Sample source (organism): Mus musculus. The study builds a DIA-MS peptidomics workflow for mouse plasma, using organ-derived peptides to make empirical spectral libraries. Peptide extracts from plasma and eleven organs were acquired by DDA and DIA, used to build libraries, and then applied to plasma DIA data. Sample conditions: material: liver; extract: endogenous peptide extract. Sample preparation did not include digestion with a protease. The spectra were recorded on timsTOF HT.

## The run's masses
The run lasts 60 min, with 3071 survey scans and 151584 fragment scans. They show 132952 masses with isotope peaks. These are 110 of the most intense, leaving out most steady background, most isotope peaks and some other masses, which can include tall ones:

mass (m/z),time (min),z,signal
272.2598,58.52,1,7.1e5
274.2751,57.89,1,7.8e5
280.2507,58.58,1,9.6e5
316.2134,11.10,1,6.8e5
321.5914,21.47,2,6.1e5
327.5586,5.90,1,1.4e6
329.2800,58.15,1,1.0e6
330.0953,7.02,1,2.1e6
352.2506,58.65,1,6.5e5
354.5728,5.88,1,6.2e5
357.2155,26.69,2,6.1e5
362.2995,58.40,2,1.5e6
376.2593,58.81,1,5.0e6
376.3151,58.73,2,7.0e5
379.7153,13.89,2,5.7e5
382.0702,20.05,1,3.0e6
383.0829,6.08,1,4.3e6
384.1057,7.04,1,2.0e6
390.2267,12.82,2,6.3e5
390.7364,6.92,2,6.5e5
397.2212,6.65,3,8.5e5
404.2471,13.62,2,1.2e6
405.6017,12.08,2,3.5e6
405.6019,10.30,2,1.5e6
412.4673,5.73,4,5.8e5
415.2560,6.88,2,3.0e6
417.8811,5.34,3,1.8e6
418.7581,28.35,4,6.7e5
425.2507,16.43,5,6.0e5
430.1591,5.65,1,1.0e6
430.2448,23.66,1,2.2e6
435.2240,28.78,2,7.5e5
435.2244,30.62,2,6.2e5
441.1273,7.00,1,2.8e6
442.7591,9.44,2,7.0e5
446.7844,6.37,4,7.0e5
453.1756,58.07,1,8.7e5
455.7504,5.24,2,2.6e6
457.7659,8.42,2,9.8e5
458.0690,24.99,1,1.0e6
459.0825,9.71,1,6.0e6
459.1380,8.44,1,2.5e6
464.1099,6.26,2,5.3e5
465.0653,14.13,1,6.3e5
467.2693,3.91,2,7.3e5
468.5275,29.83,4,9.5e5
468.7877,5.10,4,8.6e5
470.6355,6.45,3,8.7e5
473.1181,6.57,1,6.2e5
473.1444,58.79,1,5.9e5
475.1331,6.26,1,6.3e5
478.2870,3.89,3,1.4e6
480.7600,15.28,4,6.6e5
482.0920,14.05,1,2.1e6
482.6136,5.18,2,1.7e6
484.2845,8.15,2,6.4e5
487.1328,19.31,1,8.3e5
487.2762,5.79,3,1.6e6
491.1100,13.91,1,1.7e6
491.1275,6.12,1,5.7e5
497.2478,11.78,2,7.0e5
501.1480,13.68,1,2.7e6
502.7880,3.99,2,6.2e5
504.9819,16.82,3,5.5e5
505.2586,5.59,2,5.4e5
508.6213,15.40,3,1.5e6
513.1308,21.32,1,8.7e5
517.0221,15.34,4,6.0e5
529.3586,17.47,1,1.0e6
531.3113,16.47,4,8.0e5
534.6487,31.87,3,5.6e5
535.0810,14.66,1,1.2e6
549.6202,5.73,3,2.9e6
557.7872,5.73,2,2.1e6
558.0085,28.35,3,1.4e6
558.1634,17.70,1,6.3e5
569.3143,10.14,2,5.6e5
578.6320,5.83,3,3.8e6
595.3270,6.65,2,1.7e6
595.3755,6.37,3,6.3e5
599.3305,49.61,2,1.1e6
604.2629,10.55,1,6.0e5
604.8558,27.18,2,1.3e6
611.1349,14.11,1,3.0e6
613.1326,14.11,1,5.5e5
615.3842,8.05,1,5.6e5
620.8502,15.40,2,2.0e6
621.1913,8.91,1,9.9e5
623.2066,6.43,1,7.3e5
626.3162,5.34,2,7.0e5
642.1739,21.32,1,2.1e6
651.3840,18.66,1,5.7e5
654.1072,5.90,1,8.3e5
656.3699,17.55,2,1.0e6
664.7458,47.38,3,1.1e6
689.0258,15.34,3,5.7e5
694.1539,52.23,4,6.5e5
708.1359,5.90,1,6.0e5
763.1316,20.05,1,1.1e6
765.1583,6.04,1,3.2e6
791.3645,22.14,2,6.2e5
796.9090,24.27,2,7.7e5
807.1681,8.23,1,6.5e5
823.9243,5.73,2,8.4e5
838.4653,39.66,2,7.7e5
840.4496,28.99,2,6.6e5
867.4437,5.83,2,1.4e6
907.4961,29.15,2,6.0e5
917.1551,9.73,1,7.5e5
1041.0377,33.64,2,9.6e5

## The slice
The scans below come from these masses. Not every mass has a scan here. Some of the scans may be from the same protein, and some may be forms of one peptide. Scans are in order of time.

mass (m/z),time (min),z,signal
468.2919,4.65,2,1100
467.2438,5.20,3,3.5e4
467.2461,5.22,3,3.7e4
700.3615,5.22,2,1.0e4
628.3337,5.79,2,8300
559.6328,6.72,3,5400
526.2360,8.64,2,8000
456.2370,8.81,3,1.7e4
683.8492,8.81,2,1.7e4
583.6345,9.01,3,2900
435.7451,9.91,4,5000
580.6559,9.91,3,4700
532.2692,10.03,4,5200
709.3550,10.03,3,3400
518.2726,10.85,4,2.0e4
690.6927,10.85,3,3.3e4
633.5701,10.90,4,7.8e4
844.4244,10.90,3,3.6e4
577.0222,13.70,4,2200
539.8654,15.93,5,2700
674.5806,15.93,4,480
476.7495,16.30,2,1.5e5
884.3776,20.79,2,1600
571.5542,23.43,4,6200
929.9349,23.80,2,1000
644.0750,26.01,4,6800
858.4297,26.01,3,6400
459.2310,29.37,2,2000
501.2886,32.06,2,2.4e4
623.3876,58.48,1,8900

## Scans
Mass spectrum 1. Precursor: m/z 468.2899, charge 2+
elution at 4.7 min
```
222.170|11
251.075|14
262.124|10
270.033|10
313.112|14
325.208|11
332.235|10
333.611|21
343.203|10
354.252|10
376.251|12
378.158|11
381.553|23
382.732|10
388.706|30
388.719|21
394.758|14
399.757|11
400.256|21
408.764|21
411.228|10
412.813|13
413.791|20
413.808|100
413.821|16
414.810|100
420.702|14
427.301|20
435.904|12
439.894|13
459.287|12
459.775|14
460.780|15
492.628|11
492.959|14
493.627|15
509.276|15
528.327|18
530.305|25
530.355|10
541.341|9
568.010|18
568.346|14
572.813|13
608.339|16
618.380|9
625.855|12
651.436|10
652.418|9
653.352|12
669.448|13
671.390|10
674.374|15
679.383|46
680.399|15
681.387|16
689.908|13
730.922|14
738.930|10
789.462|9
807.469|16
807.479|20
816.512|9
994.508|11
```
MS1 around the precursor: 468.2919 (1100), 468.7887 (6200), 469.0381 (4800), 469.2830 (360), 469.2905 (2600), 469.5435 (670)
Assignment: KKAVKNFT
Match confidence: almost certain, 99%
Other candidates: none
Source protein: Catalase (Cat, P24270)
Fragment annotation: 399.757 = b7-H2O 2+, 408.764 = b7 2+, 427.301 = b4, 459.287 = p-H2O 2+, 459.775 = p-NH3 2+, 509.276 = y4, 608.339 = y5, 651.436 = b6-H2O, 652.418 = b6-NH3, 669.448 = b6, 679.383 = y6, 789.462 = y7-H2O, 807.469 = y7, 816.512 = b7

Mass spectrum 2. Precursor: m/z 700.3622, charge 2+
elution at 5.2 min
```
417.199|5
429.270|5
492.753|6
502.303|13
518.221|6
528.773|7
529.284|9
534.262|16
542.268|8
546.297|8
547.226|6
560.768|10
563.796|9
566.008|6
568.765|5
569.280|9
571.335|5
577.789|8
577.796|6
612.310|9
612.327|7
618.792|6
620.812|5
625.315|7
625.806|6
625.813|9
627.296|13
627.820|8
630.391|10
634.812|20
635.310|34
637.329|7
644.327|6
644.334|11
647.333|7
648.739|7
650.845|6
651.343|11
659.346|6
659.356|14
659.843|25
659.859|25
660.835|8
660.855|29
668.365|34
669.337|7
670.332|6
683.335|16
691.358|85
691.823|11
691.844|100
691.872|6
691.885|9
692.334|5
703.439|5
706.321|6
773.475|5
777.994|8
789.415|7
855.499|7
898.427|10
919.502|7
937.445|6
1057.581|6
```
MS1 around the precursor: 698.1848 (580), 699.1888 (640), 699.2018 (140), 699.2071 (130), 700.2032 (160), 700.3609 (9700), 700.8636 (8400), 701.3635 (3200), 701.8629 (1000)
Assignment: QAGSHM(ox)AAKGKANL
Match confidence: highly likely, 90%
Other candidates: none
Source protein: Catalase (Cat, P24270)
Fragment annotation: 502.303 = y5, 542.268 = b11 2+, 563.796 = y11-NH3 2+, 569.280 = b12-NH3 2+, 577.789 = b12 2+, 625.806 = b13-H2O 2+, 627.820 = y13-NH3 2+, 630.391 = y6, 634.812 = b13 2+, 691.358 = p-H2O 2+, 691.844 = p-NH3 2+, 706.321 = b8-CH4SO, 855.499 = y9-CH4SO, 898.427 = b9, 919.502 = y9, 937.445 = b10-H2O

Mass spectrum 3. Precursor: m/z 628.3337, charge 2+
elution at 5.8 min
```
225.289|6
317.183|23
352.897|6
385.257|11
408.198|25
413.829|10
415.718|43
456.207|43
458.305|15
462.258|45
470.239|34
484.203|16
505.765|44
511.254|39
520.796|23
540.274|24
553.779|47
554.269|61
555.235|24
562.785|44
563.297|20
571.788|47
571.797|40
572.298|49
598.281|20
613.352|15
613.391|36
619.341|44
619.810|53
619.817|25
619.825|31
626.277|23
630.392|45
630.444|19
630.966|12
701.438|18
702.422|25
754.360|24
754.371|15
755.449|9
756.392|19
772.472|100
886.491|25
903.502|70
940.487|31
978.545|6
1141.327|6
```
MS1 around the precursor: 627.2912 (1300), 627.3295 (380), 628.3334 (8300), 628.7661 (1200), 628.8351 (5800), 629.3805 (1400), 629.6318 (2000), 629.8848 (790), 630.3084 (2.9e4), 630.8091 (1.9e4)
Compared with scan 2, the neutral mass is about 144.06 Da lighter. Shared peaks include that scan's y6. Shifted by that mass, divided by the ion's charge: that scan's b9 to 754.371 (b8 here), b11 2+ to 470.239 (b10 2+ here), b12 2+ to 505.765 (b11 2+ here), b13 2+ to 562.785 (b12 2+ here).
Assignment: AGSHMAAKGKANL
Match confidence: almost certain, 99%
Other candidates: none
Source protein: Catalase (Cat, P24270)
Fragment annotation: 317.183 = y3, 385.257 = internal-AKGK, 456.207 = a5, 470.239 = b10 2+, 484.203 = b5, 505.765 = b11 2+, 520.796 = y10 2+, 553.779 = b12-H2O 2+, 554.269 = b12-NH3 2+, 555.235 = b6, 562.785 = b12 2+, 598.281 = a7, 619.817 = p-NH3 2+, 626.277 = b7, 630.392 = y6, 701.438 = y7, 754.371 = b8, 755.449 = y8-NH3, 772.472 = y8, 886.491 = y9-NH3, 903.502 = y9

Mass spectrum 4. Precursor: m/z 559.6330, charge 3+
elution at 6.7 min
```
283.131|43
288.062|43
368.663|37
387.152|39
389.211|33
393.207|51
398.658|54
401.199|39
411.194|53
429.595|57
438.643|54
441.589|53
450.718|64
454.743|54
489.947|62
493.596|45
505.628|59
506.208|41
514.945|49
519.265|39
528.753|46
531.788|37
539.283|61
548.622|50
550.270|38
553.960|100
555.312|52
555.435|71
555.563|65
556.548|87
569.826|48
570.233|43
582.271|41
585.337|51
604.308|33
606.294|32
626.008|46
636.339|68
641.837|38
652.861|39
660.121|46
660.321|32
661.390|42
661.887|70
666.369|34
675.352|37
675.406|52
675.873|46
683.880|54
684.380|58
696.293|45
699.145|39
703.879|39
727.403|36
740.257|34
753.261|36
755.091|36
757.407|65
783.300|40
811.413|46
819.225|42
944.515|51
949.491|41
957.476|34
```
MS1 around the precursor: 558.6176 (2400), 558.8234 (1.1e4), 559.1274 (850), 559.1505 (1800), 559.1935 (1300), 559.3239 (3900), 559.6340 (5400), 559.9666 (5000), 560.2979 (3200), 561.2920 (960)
Assignment: KYNAEKPKNAIHTY
Match confidence: highly likely, 90%
Other candidates: none
Source protein: Catalase (Cat, P24270)
Fragment annotation: 283.131 = y2, 553.960 = p-NH3 3+, 604.308 = y5, 606.294 = b5, 636.339 = y11 2+

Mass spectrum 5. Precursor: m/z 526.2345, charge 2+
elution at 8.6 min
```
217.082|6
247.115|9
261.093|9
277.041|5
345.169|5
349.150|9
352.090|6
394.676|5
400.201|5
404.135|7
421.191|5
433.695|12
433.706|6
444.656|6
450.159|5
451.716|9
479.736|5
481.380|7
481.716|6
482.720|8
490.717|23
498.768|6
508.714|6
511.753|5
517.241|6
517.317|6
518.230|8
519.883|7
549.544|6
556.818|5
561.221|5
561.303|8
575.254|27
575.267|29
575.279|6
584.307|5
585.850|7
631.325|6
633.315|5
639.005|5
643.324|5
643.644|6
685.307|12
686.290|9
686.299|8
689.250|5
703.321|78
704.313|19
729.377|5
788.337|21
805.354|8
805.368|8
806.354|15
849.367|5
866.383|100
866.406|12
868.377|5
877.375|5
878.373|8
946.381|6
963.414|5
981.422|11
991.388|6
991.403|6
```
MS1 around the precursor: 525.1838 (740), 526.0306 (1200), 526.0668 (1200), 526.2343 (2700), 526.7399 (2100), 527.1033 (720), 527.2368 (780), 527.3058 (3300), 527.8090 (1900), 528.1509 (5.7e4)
Assignment: ANYQRDGPM
Match confidence: almost certain, 99%
Other candidates: none
Source protein: Catalase (Cat, P24270)
Fragment annotation: 247.115 = y2, 349.150 = b3, 394.676 = b7-NH3 2+, 433.695 = y7 2+, 451.716 = b8 2+, 481.716 = y8-H2O 2+, 490.717 = y8 2+, 575.254 = y5, 633.315 = b5, 685.307 = y6-H2O, 686.290 = y6-NH3, 703.321 = y6, 788.337 = b7-NH3, 805.354 = b7, 849.367 = y7-NH3, 866.383 = y7, 963.414 = y8-NH3

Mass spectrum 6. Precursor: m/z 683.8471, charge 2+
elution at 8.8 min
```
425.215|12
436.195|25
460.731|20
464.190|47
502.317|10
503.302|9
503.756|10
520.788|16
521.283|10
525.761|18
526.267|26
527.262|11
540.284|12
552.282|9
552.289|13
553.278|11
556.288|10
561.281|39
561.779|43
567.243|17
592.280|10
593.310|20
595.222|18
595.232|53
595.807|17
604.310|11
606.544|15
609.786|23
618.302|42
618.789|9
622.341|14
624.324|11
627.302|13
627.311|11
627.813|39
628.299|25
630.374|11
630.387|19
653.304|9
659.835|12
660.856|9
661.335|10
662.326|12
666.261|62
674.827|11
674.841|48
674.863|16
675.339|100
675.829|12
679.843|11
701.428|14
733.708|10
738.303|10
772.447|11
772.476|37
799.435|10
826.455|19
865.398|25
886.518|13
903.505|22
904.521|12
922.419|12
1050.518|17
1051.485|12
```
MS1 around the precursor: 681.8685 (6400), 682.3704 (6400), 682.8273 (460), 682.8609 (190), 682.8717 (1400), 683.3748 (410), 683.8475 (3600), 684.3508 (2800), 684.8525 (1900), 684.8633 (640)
Relative to scan 2, the neutral mass is about 33.03 Da lighter. Recurring here: scan 2's y6. Moved by the same mass, divided by the ion's charge: scan 2's b9 to 865.398, b11 2+ to 525.761, b12 2+ to 561.281, b13 2+ to 618.302.
Assignment: (pyro)-QAGSHMAAKGKANL
Match confidence: almost certain, 99%
Other candidates: none
Source protein: Catalase (Cat, P24270)
Fragment annotation: 436.195 = a5, 464.190 = b5, 520.788 = y10 2+, 525.761 = b11 2+, 552.282 = b12-H2O 2+, 561.281 = b12 2+, 561.779 = b12 2+ isotope, 595.232 = b6, 609.786 = b13-NH3 2+, 618.302 = b13 2+, 630.387 = y6, 666.261 = b7, 674.841 = p-H2O 2+, 675.339 = p-NH3 2+, 701.428 = y7, 772.476 = y8, 865.398 = b9, 903.505 = y9, 922.419 = b10, 1050.518 = b11

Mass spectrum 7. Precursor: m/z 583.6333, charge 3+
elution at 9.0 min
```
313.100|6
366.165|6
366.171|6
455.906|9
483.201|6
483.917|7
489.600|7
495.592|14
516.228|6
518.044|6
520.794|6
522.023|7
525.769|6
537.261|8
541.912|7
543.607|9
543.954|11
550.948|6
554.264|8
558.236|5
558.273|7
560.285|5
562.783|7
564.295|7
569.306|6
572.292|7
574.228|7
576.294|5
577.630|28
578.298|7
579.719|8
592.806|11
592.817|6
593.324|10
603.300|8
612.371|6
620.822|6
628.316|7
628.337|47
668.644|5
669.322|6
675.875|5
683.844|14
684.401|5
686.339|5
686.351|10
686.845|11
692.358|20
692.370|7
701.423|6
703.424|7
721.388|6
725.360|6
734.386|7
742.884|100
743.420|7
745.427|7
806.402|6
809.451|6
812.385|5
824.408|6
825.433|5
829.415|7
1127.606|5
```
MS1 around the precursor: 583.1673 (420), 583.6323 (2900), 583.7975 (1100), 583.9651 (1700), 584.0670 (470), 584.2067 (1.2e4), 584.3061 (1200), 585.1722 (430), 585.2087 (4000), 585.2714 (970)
Assignment: TYTQAGSHMAAKGKANL
Match confidence: almost certain, 99%
Other candidates: none
Source protein: Catalase (Cat, P24270)
Fragment annotation: 366.165 = b3, 495.592 = y15 3+, 520.794 = y10 2+, 564.295 = y11 2+, 577.630 = p-H2O 3+, 592.817 = y12 2+, 628.337 = y13 2+, 683.844 = y14-NH3 2+, 684.401 = y7-NH3, 692.358 = y14 2+, 701.423 = y7, 734.386 = y15-NH3 2+, 742.884 = y15 2+, 824.408 = y16 2+, 1127.606 = y11

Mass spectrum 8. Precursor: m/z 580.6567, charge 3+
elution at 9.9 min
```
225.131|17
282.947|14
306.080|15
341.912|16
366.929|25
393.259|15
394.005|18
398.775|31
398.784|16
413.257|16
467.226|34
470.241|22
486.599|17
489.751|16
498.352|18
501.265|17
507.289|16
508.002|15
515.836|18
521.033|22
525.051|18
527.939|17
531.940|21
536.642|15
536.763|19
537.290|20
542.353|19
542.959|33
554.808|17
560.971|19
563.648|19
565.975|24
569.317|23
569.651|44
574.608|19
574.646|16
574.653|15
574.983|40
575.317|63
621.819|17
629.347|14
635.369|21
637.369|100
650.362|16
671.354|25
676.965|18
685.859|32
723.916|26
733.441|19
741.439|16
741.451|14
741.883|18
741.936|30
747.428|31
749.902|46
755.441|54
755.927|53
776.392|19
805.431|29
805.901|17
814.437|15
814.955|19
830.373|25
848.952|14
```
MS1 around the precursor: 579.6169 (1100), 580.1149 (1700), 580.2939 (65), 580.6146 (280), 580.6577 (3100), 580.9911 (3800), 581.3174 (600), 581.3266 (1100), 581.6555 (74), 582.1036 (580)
Assignment: IQKKAVKNFTDVHPD
Match confidence: almost certain, 99%
Other candidates: none
Source protein: Catalase (Cat, P24270)
Fragment annotation: 398.775 = b7 2+, 467.226 = y4, 536.763 = y9 2+, 542.959 = y14 3+, 574.646 = p-H2O 3+, 574.983 = p-NH3 3+, 575.317 = p-NH3 3+ isotope, 621.819 = y11 2+, 637.369 = b11 2+, 685.859 = y12 2+, 749.902 = y13 2+, 755.441 = b13 2+, 805.431 = y14-NH3 2+, 830.373 = y7

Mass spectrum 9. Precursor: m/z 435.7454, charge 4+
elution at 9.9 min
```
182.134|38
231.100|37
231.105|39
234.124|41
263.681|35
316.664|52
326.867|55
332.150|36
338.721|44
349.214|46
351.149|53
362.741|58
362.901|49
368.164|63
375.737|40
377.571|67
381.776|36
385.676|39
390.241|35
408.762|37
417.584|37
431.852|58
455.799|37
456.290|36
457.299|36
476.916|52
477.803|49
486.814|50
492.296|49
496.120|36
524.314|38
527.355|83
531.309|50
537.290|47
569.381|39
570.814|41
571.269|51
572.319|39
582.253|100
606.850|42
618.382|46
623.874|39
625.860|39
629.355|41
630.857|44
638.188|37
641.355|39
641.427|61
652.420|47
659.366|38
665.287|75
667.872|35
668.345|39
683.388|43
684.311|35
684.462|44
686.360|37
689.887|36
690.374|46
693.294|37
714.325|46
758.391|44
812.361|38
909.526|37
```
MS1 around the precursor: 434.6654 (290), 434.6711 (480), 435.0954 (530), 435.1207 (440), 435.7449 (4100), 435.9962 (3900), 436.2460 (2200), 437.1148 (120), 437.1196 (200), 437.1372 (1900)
Assignment: IQKKAVKNFTDVHPD
Match confidence: highly likely, 90%
Other candidates: none
Source protein: Catalase (Cat, P24270)
Fragment annotation: 231.100 = y2, 368.164 = y3, 455.799 = b8 2+, 569.381 = b5, 582.253 = y5, 665.287 = y6-H2O, 812.361 = y7-H2O

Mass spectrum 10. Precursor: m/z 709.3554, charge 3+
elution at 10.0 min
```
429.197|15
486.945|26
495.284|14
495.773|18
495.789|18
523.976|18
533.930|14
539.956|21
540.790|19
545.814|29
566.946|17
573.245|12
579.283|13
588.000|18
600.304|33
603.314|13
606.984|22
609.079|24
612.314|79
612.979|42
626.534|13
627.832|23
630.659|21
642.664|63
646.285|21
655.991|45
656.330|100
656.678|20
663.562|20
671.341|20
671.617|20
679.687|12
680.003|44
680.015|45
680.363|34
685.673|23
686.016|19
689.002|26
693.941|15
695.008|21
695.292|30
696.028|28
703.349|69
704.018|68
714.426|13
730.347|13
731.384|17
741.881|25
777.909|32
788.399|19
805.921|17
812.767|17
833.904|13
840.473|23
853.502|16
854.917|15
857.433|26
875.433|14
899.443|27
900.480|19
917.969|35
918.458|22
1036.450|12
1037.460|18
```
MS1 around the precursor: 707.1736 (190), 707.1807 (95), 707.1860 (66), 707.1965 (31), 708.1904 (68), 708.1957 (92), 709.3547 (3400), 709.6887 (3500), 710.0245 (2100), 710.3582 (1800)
Assignment: AEKPKNAIHTYTQAGSHMAA
Match confidence: highly likely, 90%
Other candidates: none
Source protein: Catalase (Cat, P24270)
Fragment annotation: 429.197 = y4, 495.284 = b9 2+, 495.789 = b9 2+ isotope, 545.814 = b10 2+, 573.245 = y6, 642.664 = y18 3+, 685.673 = y19 3+, 703.349 = p-H2O 3+, 741.881 = b13 2+, 805.921 = b15 2+, 899.443 = y17 2+, 917.969 = b17 2+, 1036.450 = y10

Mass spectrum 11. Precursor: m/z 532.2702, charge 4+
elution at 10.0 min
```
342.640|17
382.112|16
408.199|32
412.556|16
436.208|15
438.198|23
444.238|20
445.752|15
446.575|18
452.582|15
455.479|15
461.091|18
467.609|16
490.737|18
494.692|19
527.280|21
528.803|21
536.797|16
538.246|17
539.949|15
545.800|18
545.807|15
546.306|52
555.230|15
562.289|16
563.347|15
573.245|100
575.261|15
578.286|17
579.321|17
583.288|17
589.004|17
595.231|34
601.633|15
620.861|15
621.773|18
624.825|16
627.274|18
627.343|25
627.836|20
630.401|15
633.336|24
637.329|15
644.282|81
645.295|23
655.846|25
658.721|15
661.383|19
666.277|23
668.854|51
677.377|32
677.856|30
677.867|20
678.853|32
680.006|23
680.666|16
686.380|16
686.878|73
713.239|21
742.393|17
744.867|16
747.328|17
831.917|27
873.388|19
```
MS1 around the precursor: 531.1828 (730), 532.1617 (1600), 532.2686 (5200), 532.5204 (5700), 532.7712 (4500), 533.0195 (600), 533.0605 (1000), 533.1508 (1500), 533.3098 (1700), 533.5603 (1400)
Assignment: AEKPKNAIHTYTQAGSHMAA
Match confidence: highly likely, 90%
Other candidates: none
Source protein: Catalase (Cat, P24270)
Fragment annotation: 536.797 = b10-H2O 2+, 545.807 = b10 2+, 555.230 = y6-H2O, 573.245 = y6, 627.343 = b11 2+, 644.282 = y7, 661.383 = internal-PKNAIH, 668.854 = b12-H2O 2+, 677.856 = b12 2+, 873.388 = y9

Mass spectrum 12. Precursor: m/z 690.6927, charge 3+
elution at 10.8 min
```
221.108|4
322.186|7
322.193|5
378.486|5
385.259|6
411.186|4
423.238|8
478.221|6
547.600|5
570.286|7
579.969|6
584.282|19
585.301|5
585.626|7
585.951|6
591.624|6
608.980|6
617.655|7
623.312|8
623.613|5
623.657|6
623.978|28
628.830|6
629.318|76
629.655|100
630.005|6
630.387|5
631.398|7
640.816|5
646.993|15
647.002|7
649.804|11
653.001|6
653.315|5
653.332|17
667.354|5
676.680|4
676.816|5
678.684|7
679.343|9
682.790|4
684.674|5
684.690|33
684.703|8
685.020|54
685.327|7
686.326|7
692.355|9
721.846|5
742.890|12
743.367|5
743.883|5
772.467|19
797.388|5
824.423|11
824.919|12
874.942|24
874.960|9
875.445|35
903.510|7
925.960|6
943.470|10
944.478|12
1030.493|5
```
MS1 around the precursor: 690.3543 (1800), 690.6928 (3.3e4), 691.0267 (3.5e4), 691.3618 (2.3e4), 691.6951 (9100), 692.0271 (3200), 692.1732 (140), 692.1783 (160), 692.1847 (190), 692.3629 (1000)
Relative to scan 7, this peptide measures about 321.18 Da heavier. Recurring here: scan 7's y14 2+, y15 2+ and y16 2+.
Assignment: AIHTYTQAGSHMAAKGKANL
Match confidence: almost certain, 99%
Other candidates: none
Source protein: Catalase (Cat, P24270)
Fragment annotation: 322.186 = b3, 385.259 = internal-AKGK, 423.238 = b4, 584.282 = b11 2+, 629.318 = y18 3+, 629.655 = y18 3+ isotope, 630.387 = y6, 649.804 = b12 2+, 676.816 = b13-NH3 2+, 684.690 = p-H2O 3+, 685.020 = p-NH3 3+, 685.327 = b13 2+, 692.355 = y14 2+, 742.890 = y15 2+, 772.467 = y8, 797.388 = b7-H2O, 824.423 = y16 2+, 824.919 = y16 2+ isotope, 874.942 = y17 2+, 875.445 = y17 2+ isotope, 903.510 = y9, 943.470 = b9, 1030.493 = b10

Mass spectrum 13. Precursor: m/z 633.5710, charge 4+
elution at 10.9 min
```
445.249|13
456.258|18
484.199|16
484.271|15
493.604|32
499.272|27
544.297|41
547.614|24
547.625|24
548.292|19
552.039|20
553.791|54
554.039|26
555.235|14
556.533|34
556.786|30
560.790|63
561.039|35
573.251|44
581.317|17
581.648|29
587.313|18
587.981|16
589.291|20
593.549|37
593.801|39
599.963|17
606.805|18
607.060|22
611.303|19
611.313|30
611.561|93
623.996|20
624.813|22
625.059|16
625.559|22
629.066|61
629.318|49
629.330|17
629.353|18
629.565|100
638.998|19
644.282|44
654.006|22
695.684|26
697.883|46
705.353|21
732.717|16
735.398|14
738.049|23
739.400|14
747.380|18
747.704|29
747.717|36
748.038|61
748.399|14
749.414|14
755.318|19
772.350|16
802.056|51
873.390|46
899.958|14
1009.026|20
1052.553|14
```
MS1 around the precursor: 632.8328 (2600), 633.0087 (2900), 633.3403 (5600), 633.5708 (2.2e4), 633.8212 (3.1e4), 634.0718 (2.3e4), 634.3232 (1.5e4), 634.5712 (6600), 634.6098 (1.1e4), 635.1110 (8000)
Against scan 11, the neutral mass is about 405.20 Da heavier. The peaks in common include that scan's y6, y7 and y9. Shifted by that mass, divided by the ion's charge: scan 11's b10 2+ to 748.399 (b13 2+ here).
Assignment: KYNAEKPKNAIHTYTQAGSHMAA
Match confidence: highly likely, 90%
Other candidates: none
Source protein: Catalase (Cat, P24270)
Fragment annotation: 499.272 = b13 3+, 555.235 = y6-H2O, 573.251 = y6, 587.313 = b15 3+, 599.963 = y17 3+, 629.066 = p-H2O 4+, 629.318 = p-NH3 4+, 629.353 = b11 2+, 629.565 = p-NH3 4+ isotope, 644.282 = y7, 697.883 = b12 2+, 739.400 = b13-H2O 2+, 747.380 = b20 3+, 747.717 = b20 3+ isotope, 748.399 = b13 2+, 755.318 = y8-NH3, 772.350 = y8, 873.390 = y9

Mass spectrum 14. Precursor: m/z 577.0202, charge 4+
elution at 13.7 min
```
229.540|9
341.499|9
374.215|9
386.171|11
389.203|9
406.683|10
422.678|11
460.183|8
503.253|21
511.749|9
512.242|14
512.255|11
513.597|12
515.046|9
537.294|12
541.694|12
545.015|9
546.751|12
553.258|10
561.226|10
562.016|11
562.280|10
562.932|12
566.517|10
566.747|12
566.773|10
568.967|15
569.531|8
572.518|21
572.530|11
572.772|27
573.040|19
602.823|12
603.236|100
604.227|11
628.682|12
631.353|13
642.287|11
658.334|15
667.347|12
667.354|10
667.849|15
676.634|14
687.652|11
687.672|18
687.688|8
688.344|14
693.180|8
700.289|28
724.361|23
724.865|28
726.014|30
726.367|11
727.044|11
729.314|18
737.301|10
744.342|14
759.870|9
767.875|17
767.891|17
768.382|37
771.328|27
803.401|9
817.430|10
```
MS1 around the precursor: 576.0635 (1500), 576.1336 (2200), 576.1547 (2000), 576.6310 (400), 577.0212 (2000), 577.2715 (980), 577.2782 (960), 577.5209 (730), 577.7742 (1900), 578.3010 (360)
Assignment: (ac)-SDSRDPASDQMKQWKEQRA
Match confidence: almost certain, 99%
Other candidates: none
Source protein: Catalase (Cat, P24270)
Fragment annotation: 374.215 = y3, 386.171 = b7 2+, 503.253 = y4, 512.255 = y12 3+, 537.294 = y8 2+, 572.518 = p-H2O 4+, 572.772 = p-NH3 4+, 602.823 = y9 2+, 603.236 = b5, 631.353 = y5, 658.334 = y10-NH3 2+, 687.672 = y17 3+, 700.289 = b6, 724.361 = y11 2+, 724.865 = y11 2+ isotope, 726.014 = y18 3+, 767.875 = y12 2+, 771.328 = b7, 803.401 = y13 2+, 817.430 = y6

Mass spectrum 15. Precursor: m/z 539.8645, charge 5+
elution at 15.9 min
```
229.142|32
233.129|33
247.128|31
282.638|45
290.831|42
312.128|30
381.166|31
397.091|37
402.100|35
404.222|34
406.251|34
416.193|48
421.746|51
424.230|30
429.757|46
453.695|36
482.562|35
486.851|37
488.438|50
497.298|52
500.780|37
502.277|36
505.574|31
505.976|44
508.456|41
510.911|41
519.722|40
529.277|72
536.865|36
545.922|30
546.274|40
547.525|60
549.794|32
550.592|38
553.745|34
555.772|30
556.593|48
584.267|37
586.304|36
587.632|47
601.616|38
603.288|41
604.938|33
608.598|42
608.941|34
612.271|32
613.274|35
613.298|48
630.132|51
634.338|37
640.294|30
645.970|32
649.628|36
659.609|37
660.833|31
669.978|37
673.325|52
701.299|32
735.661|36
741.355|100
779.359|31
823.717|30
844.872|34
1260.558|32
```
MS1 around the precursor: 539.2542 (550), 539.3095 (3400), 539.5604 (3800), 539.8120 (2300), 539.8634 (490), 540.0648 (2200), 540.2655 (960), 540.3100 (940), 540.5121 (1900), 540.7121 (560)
Assignment: SDRGIPDGHRHMNGYGSHTFKLVN
Match confidence: highly likely, 90%
Other candidates: none
Source protein: Catalase (Cat, P24270)
Fragment annotation: 416.193 = b4, 429.757 = y7 2+, 510.911 = b14 3+, 529.277 = b5, 546.274 = b10 2+, 584.267 = b16 3+, 587.632 = y15 3+, 613.274 = b17 3+, 741.355 = b7

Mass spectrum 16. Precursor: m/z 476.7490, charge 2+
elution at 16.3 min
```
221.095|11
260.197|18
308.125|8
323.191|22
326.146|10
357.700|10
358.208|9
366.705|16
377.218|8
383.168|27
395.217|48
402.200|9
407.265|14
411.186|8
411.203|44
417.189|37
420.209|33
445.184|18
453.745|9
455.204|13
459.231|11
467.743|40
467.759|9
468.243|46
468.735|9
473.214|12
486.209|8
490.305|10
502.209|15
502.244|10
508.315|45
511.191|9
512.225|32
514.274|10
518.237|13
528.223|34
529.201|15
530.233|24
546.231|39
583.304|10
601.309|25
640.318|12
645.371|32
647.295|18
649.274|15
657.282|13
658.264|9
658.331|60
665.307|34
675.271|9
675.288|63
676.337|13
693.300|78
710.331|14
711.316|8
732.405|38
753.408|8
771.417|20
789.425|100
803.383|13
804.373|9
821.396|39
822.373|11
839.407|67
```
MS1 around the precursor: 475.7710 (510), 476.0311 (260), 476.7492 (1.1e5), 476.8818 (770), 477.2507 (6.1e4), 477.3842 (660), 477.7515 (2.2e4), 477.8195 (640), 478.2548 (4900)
Assignment: YGSHTFKL
Match confidence: almost certain, 99%
Other candidates: none
Source protein: Catalase (Cat, P24270)
Fragment annotation: 221.095 = b2, 260.197 = y2, 308.125 = b3, 323.191 = y5 2+, 326.146 = internal-SHT, 357.700 = y6-H2O 2+, 366.705 = y6 2+, 377.218 = internal-TFK, 383.168 = internal-GSHT, 395.217 = y7 2+, 402.200 = b7-H2O 2+, 407.265 = y3, 411.203 = b7 2+, 417.189 = a4, 445.184 = b4, 467.743 = p-H2O 2+, 468.243 = p-H2O 2+ isotope, 473.214 = internal-SHTF, 490.305 = y4-H2O, 508.315 = y4, 518.237 = a5, 528.223 = b5-H2O, 546.231 = b5, 645.371 = y5, 665.307 = a6, 675.288 = b6-H2O, 693.300 = b6, 732.405 = y6, 771.417 = y7-H2O, 789.425 = y7, 803.383 = b7-H2O, 804.373 = b7-NH3, 821.396 = b7

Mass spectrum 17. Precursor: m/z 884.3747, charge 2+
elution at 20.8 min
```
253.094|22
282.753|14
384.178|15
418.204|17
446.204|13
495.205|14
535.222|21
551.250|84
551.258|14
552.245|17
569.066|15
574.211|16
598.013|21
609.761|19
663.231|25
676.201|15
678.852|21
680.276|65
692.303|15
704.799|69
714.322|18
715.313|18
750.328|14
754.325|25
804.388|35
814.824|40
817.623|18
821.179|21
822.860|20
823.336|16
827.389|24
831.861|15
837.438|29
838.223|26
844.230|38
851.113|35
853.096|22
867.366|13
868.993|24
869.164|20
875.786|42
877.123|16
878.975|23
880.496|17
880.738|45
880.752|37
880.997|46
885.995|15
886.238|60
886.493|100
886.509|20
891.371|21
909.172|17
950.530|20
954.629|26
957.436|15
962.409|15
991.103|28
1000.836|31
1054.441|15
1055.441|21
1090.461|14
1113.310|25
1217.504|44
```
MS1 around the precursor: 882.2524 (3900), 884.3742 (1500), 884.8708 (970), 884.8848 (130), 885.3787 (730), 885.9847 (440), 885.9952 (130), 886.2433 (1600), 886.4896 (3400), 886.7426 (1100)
Assignment: HDNQGGAPNYYPNSFS
Match confidence: highly likely, 90%
Other candidates: none
Source protein: Catalase (Cat, P24270)
Fragment annotation: 253.094 = b2, 495.205 = b4, 551.250 = y5, 680.276 = b7, 714.322 = y6, 822.860 = b15-H2O 2+, 823.336 = b15-NH3 2+, 831.861 = b15 2+, 891.371 = b9, 1054.441 = b10, 1217.504 = b11

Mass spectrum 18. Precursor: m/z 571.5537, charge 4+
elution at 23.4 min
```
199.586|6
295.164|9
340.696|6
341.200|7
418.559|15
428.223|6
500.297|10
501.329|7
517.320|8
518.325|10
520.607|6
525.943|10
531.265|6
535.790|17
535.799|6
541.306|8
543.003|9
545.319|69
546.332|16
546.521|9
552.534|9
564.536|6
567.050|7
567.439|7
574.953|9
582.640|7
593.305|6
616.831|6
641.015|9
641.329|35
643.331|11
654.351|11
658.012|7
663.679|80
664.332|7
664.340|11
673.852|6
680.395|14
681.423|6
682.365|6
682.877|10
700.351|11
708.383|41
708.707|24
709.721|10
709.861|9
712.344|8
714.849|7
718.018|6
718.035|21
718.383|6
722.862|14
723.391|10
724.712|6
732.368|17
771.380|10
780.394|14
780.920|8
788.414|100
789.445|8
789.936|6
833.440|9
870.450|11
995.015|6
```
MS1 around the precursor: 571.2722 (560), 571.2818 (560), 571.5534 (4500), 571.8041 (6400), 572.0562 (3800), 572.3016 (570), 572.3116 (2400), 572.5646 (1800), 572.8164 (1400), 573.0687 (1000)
Assignment: GRLFAYPDTHRHRLGPNYL
Match confidence: highly likely, 90%
Other candidates: none
Source protein: Catalase (Cat, P24270)
Fragment annotation: 295.164 = y2, 517.320 = a5, 525.943 = y13 3+, 545.319 = b5, 567.050 = p-H2O 4+, 663.679 = b17 3+, 673.852 = y11-NH3 2+, 682.365 = y11 2+, 708.383 = b6, 718.035 = b18 3+, 788.414 = y13 2+, 995.015 = b17 2+

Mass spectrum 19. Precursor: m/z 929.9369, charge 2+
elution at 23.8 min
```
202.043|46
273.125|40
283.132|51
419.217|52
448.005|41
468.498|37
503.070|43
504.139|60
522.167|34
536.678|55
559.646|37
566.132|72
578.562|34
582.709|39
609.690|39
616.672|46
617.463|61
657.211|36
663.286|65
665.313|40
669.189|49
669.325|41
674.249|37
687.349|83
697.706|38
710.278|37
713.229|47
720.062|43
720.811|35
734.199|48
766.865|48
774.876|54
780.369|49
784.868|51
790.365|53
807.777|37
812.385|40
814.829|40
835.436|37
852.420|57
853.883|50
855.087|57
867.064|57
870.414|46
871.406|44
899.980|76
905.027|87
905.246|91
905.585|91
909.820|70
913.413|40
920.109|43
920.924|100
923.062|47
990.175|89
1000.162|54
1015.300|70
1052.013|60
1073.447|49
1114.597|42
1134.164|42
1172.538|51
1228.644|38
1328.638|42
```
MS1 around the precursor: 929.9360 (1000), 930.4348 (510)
Assignment: NSANEDNVTQVRTFYT
Match confidence: almost certain, 99%
Other candidates: none
Source protein: Catalase (Cat, P24270)
Fragment annotation: 273.125 = b3, 283.132 = y2, 669.325 = y5-H2O, 687.349 = y5, 780.369 = b14-NH3 2+, 784.868 = y13-H2O 2+, 870.414 = b15 2+, 920.924 = p-H2O 2+, 1073.447 = b10, 1114.597 = y9, 1172.538 = b11, 1228.644 = y10, 1328.638 = b12

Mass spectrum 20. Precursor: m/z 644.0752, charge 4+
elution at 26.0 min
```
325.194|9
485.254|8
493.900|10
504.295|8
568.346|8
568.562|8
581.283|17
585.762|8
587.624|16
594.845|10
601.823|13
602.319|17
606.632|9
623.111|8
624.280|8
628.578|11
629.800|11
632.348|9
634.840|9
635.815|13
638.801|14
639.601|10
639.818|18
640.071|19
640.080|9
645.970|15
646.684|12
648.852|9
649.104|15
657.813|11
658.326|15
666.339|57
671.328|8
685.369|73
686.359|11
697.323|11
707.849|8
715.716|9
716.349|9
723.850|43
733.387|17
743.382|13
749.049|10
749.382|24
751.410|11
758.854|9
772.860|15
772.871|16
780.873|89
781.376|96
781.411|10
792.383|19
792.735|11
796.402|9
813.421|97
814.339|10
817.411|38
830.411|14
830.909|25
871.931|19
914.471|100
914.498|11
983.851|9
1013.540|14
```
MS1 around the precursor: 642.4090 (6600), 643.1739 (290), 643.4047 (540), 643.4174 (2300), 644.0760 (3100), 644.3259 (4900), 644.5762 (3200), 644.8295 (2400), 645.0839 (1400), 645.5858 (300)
Assignment: AVDVKRFNSANEDNVTQVRTFY
Match confidence: highly likely, 90%
Other candidates: none
Source protein: Catalase (Cat, P24270)
Fragment annotation: 504.295 = internal-VRTF, 587.624 = b16 3+, 601.823 = b11 2+, 602.319 = b11 2+ isotope, 639.818 = p-NH3 4+, 640.071 = p-NH3 4+ isotope, 666.339 = b12 2+, 685.369 = y5, 723.850 = b13 2+, 749.049 = b20 3+, 749.382 = b20 3+ isotope, 780.873 = b14 2+, 781.376 = b14 2+ isotope, 796.402 = y6-NH3, 813.421 = y6, 830.411 = b15 2+, 830.909 = b15 2+ isotope, 871.931 = b16-H2O 2+, 914.471 = y7, 1013.540 = y8

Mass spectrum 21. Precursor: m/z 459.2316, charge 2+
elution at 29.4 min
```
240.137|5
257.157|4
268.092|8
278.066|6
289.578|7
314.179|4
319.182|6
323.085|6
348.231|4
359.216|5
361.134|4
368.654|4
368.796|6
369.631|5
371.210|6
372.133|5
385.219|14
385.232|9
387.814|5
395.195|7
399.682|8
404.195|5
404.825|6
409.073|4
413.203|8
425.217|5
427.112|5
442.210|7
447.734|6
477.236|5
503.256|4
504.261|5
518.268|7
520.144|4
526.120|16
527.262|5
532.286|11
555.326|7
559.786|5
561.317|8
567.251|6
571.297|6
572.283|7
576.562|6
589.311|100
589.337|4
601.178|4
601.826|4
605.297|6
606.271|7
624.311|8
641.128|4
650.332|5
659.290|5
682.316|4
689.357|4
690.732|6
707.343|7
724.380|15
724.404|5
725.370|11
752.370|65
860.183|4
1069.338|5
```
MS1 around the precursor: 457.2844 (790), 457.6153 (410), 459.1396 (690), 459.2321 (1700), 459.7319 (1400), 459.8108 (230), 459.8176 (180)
Assignment: KGAGAFGYF
Match confidence: almost certain, 99%
Other candidates: none
Source protein: Catalase (Cat, P24270)
Fragment annotation: 240.137 = b3-NH3, 257.157 = b3, 314.179 = b4, 385.219 = b5, 532.286 = b6, 571.297 = b7-H2O, 572.283 = b7-NH3, 589.311 = b7, 752.370 = b8

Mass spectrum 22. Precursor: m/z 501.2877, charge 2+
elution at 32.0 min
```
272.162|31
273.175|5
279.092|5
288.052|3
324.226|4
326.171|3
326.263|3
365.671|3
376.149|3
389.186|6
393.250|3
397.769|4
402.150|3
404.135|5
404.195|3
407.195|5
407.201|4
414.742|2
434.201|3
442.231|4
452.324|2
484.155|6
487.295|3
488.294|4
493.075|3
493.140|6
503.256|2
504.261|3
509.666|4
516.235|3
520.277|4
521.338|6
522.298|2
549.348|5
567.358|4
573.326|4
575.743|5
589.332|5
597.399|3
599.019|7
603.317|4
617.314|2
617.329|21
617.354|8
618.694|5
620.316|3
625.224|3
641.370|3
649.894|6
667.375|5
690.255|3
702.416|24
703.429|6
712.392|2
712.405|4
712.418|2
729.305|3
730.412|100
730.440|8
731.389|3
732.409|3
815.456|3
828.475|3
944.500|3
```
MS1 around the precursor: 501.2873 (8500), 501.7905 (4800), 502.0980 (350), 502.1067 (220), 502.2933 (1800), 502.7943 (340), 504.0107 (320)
Assignment: KDYPLIPVG
Match confidence: highly likely, 85%
Other candidates: another sequence or form, less likely, 15%
Source protein: Catalase (Cat, P24270)
Fragment annotation: 272.162 = y3, 324.226 = internal-PLI, 376.149 = internal-DYP, 389.186 = b3-H2O, 407.195 = b3, 487.295 = internal-YPLI, 589.332 = a5, 617.329 = b5, 702.416 = a6, 712.405 = b6-H2O, 730.412 = b6

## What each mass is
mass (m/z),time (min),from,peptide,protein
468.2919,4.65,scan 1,KKAVKNFT,Cat
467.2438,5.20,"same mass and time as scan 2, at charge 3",QAGSHM(ox)AAKGKANL,Cat
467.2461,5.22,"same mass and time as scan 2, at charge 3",QAGSHM(ox)AAKGKANL,Cat
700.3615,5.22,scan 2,QAGSHM(ox)AAKGKANL,Cat
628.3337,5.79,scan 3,AGSHMAAKGKANL,Cat
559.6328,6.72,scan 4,KYNAEKPKNAIHTY,Cat
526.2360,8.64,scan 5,ANYQRDGPM,Cat
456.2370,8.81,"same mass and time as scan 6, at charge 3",(pyro)-QAGSHMAAKGKANL,Cat
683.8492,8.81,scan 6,(pyro)-QAGSHMAAKGKANL,Cat
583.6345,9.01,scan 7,TYTQAGSHMAAKGKANL,Cat
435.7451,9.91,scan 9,IQKKAVKNFTDVHPD,Cat
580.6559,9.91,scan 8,IQKKAVKNFTDVHPD,Cat
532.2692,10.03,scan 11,AEKPKNAIHTYTQAGSHMAA,Cat
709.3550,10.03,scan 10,AEKPKNAIHTYTQAGSHMAA,Cat
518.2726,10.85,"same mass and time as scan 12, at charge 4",AIHTYTQAGSHMAAKGKANL,Cat
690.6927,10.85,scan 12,AIHTYTQAGSHMAAKGKANL,Cat
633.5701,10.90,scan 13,KYNAEKPKNAIHTYTQAGSHMAA,Cat
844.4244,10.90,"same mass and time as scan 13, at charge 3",KYNAEKPKNAIHTYTQAGSHMAA,Cat
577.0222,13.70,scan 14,(ac)-SDSRDPASDQMKQWKEQRA,Cat
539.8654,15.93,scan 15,SDRGIPDGHRHMNGYGSHTFKLVN,Cat
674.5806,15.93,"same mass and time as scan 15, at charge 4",SDRGIPDGHRHMNGYGSHTFKLVN,Cat
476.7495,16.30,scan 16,YGSHTFKL,Cat
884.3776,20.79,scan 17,HDNQGGAPNYYPNSFS,Cat
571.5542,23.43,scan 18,GRLFAYPDTHRHRLGPNYL,Cat
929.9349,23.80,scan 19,NSANEDNVTQVRTFYT,Cat
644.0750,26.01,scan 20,AVDVKRFNSANEDNVTQVRTFY,Cat
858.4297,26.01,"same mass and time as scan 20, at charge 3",AVDVKRFNSANEDNVTQVRTFY,Cat
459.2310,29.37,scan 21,KGAGAFGYF,Cat
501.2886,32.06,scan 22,KDYPLIPVG,Cat
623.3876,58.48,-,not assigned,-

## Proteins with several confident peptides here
- Scans 1, 2, 3, 4, 5, 6, 7, 8, 9, 10, 11, 12, 13, 14, 15, 16, 17, 18, 19, 20, 21 and 22: 19 peptides of Catalase (Cat, P24270). These scans cover residues 2-20, 77-85, 201-224, 306-314, 353-371, 384-392, 395-410, 426-448, 474-488 and 499-527 of its 527 residues.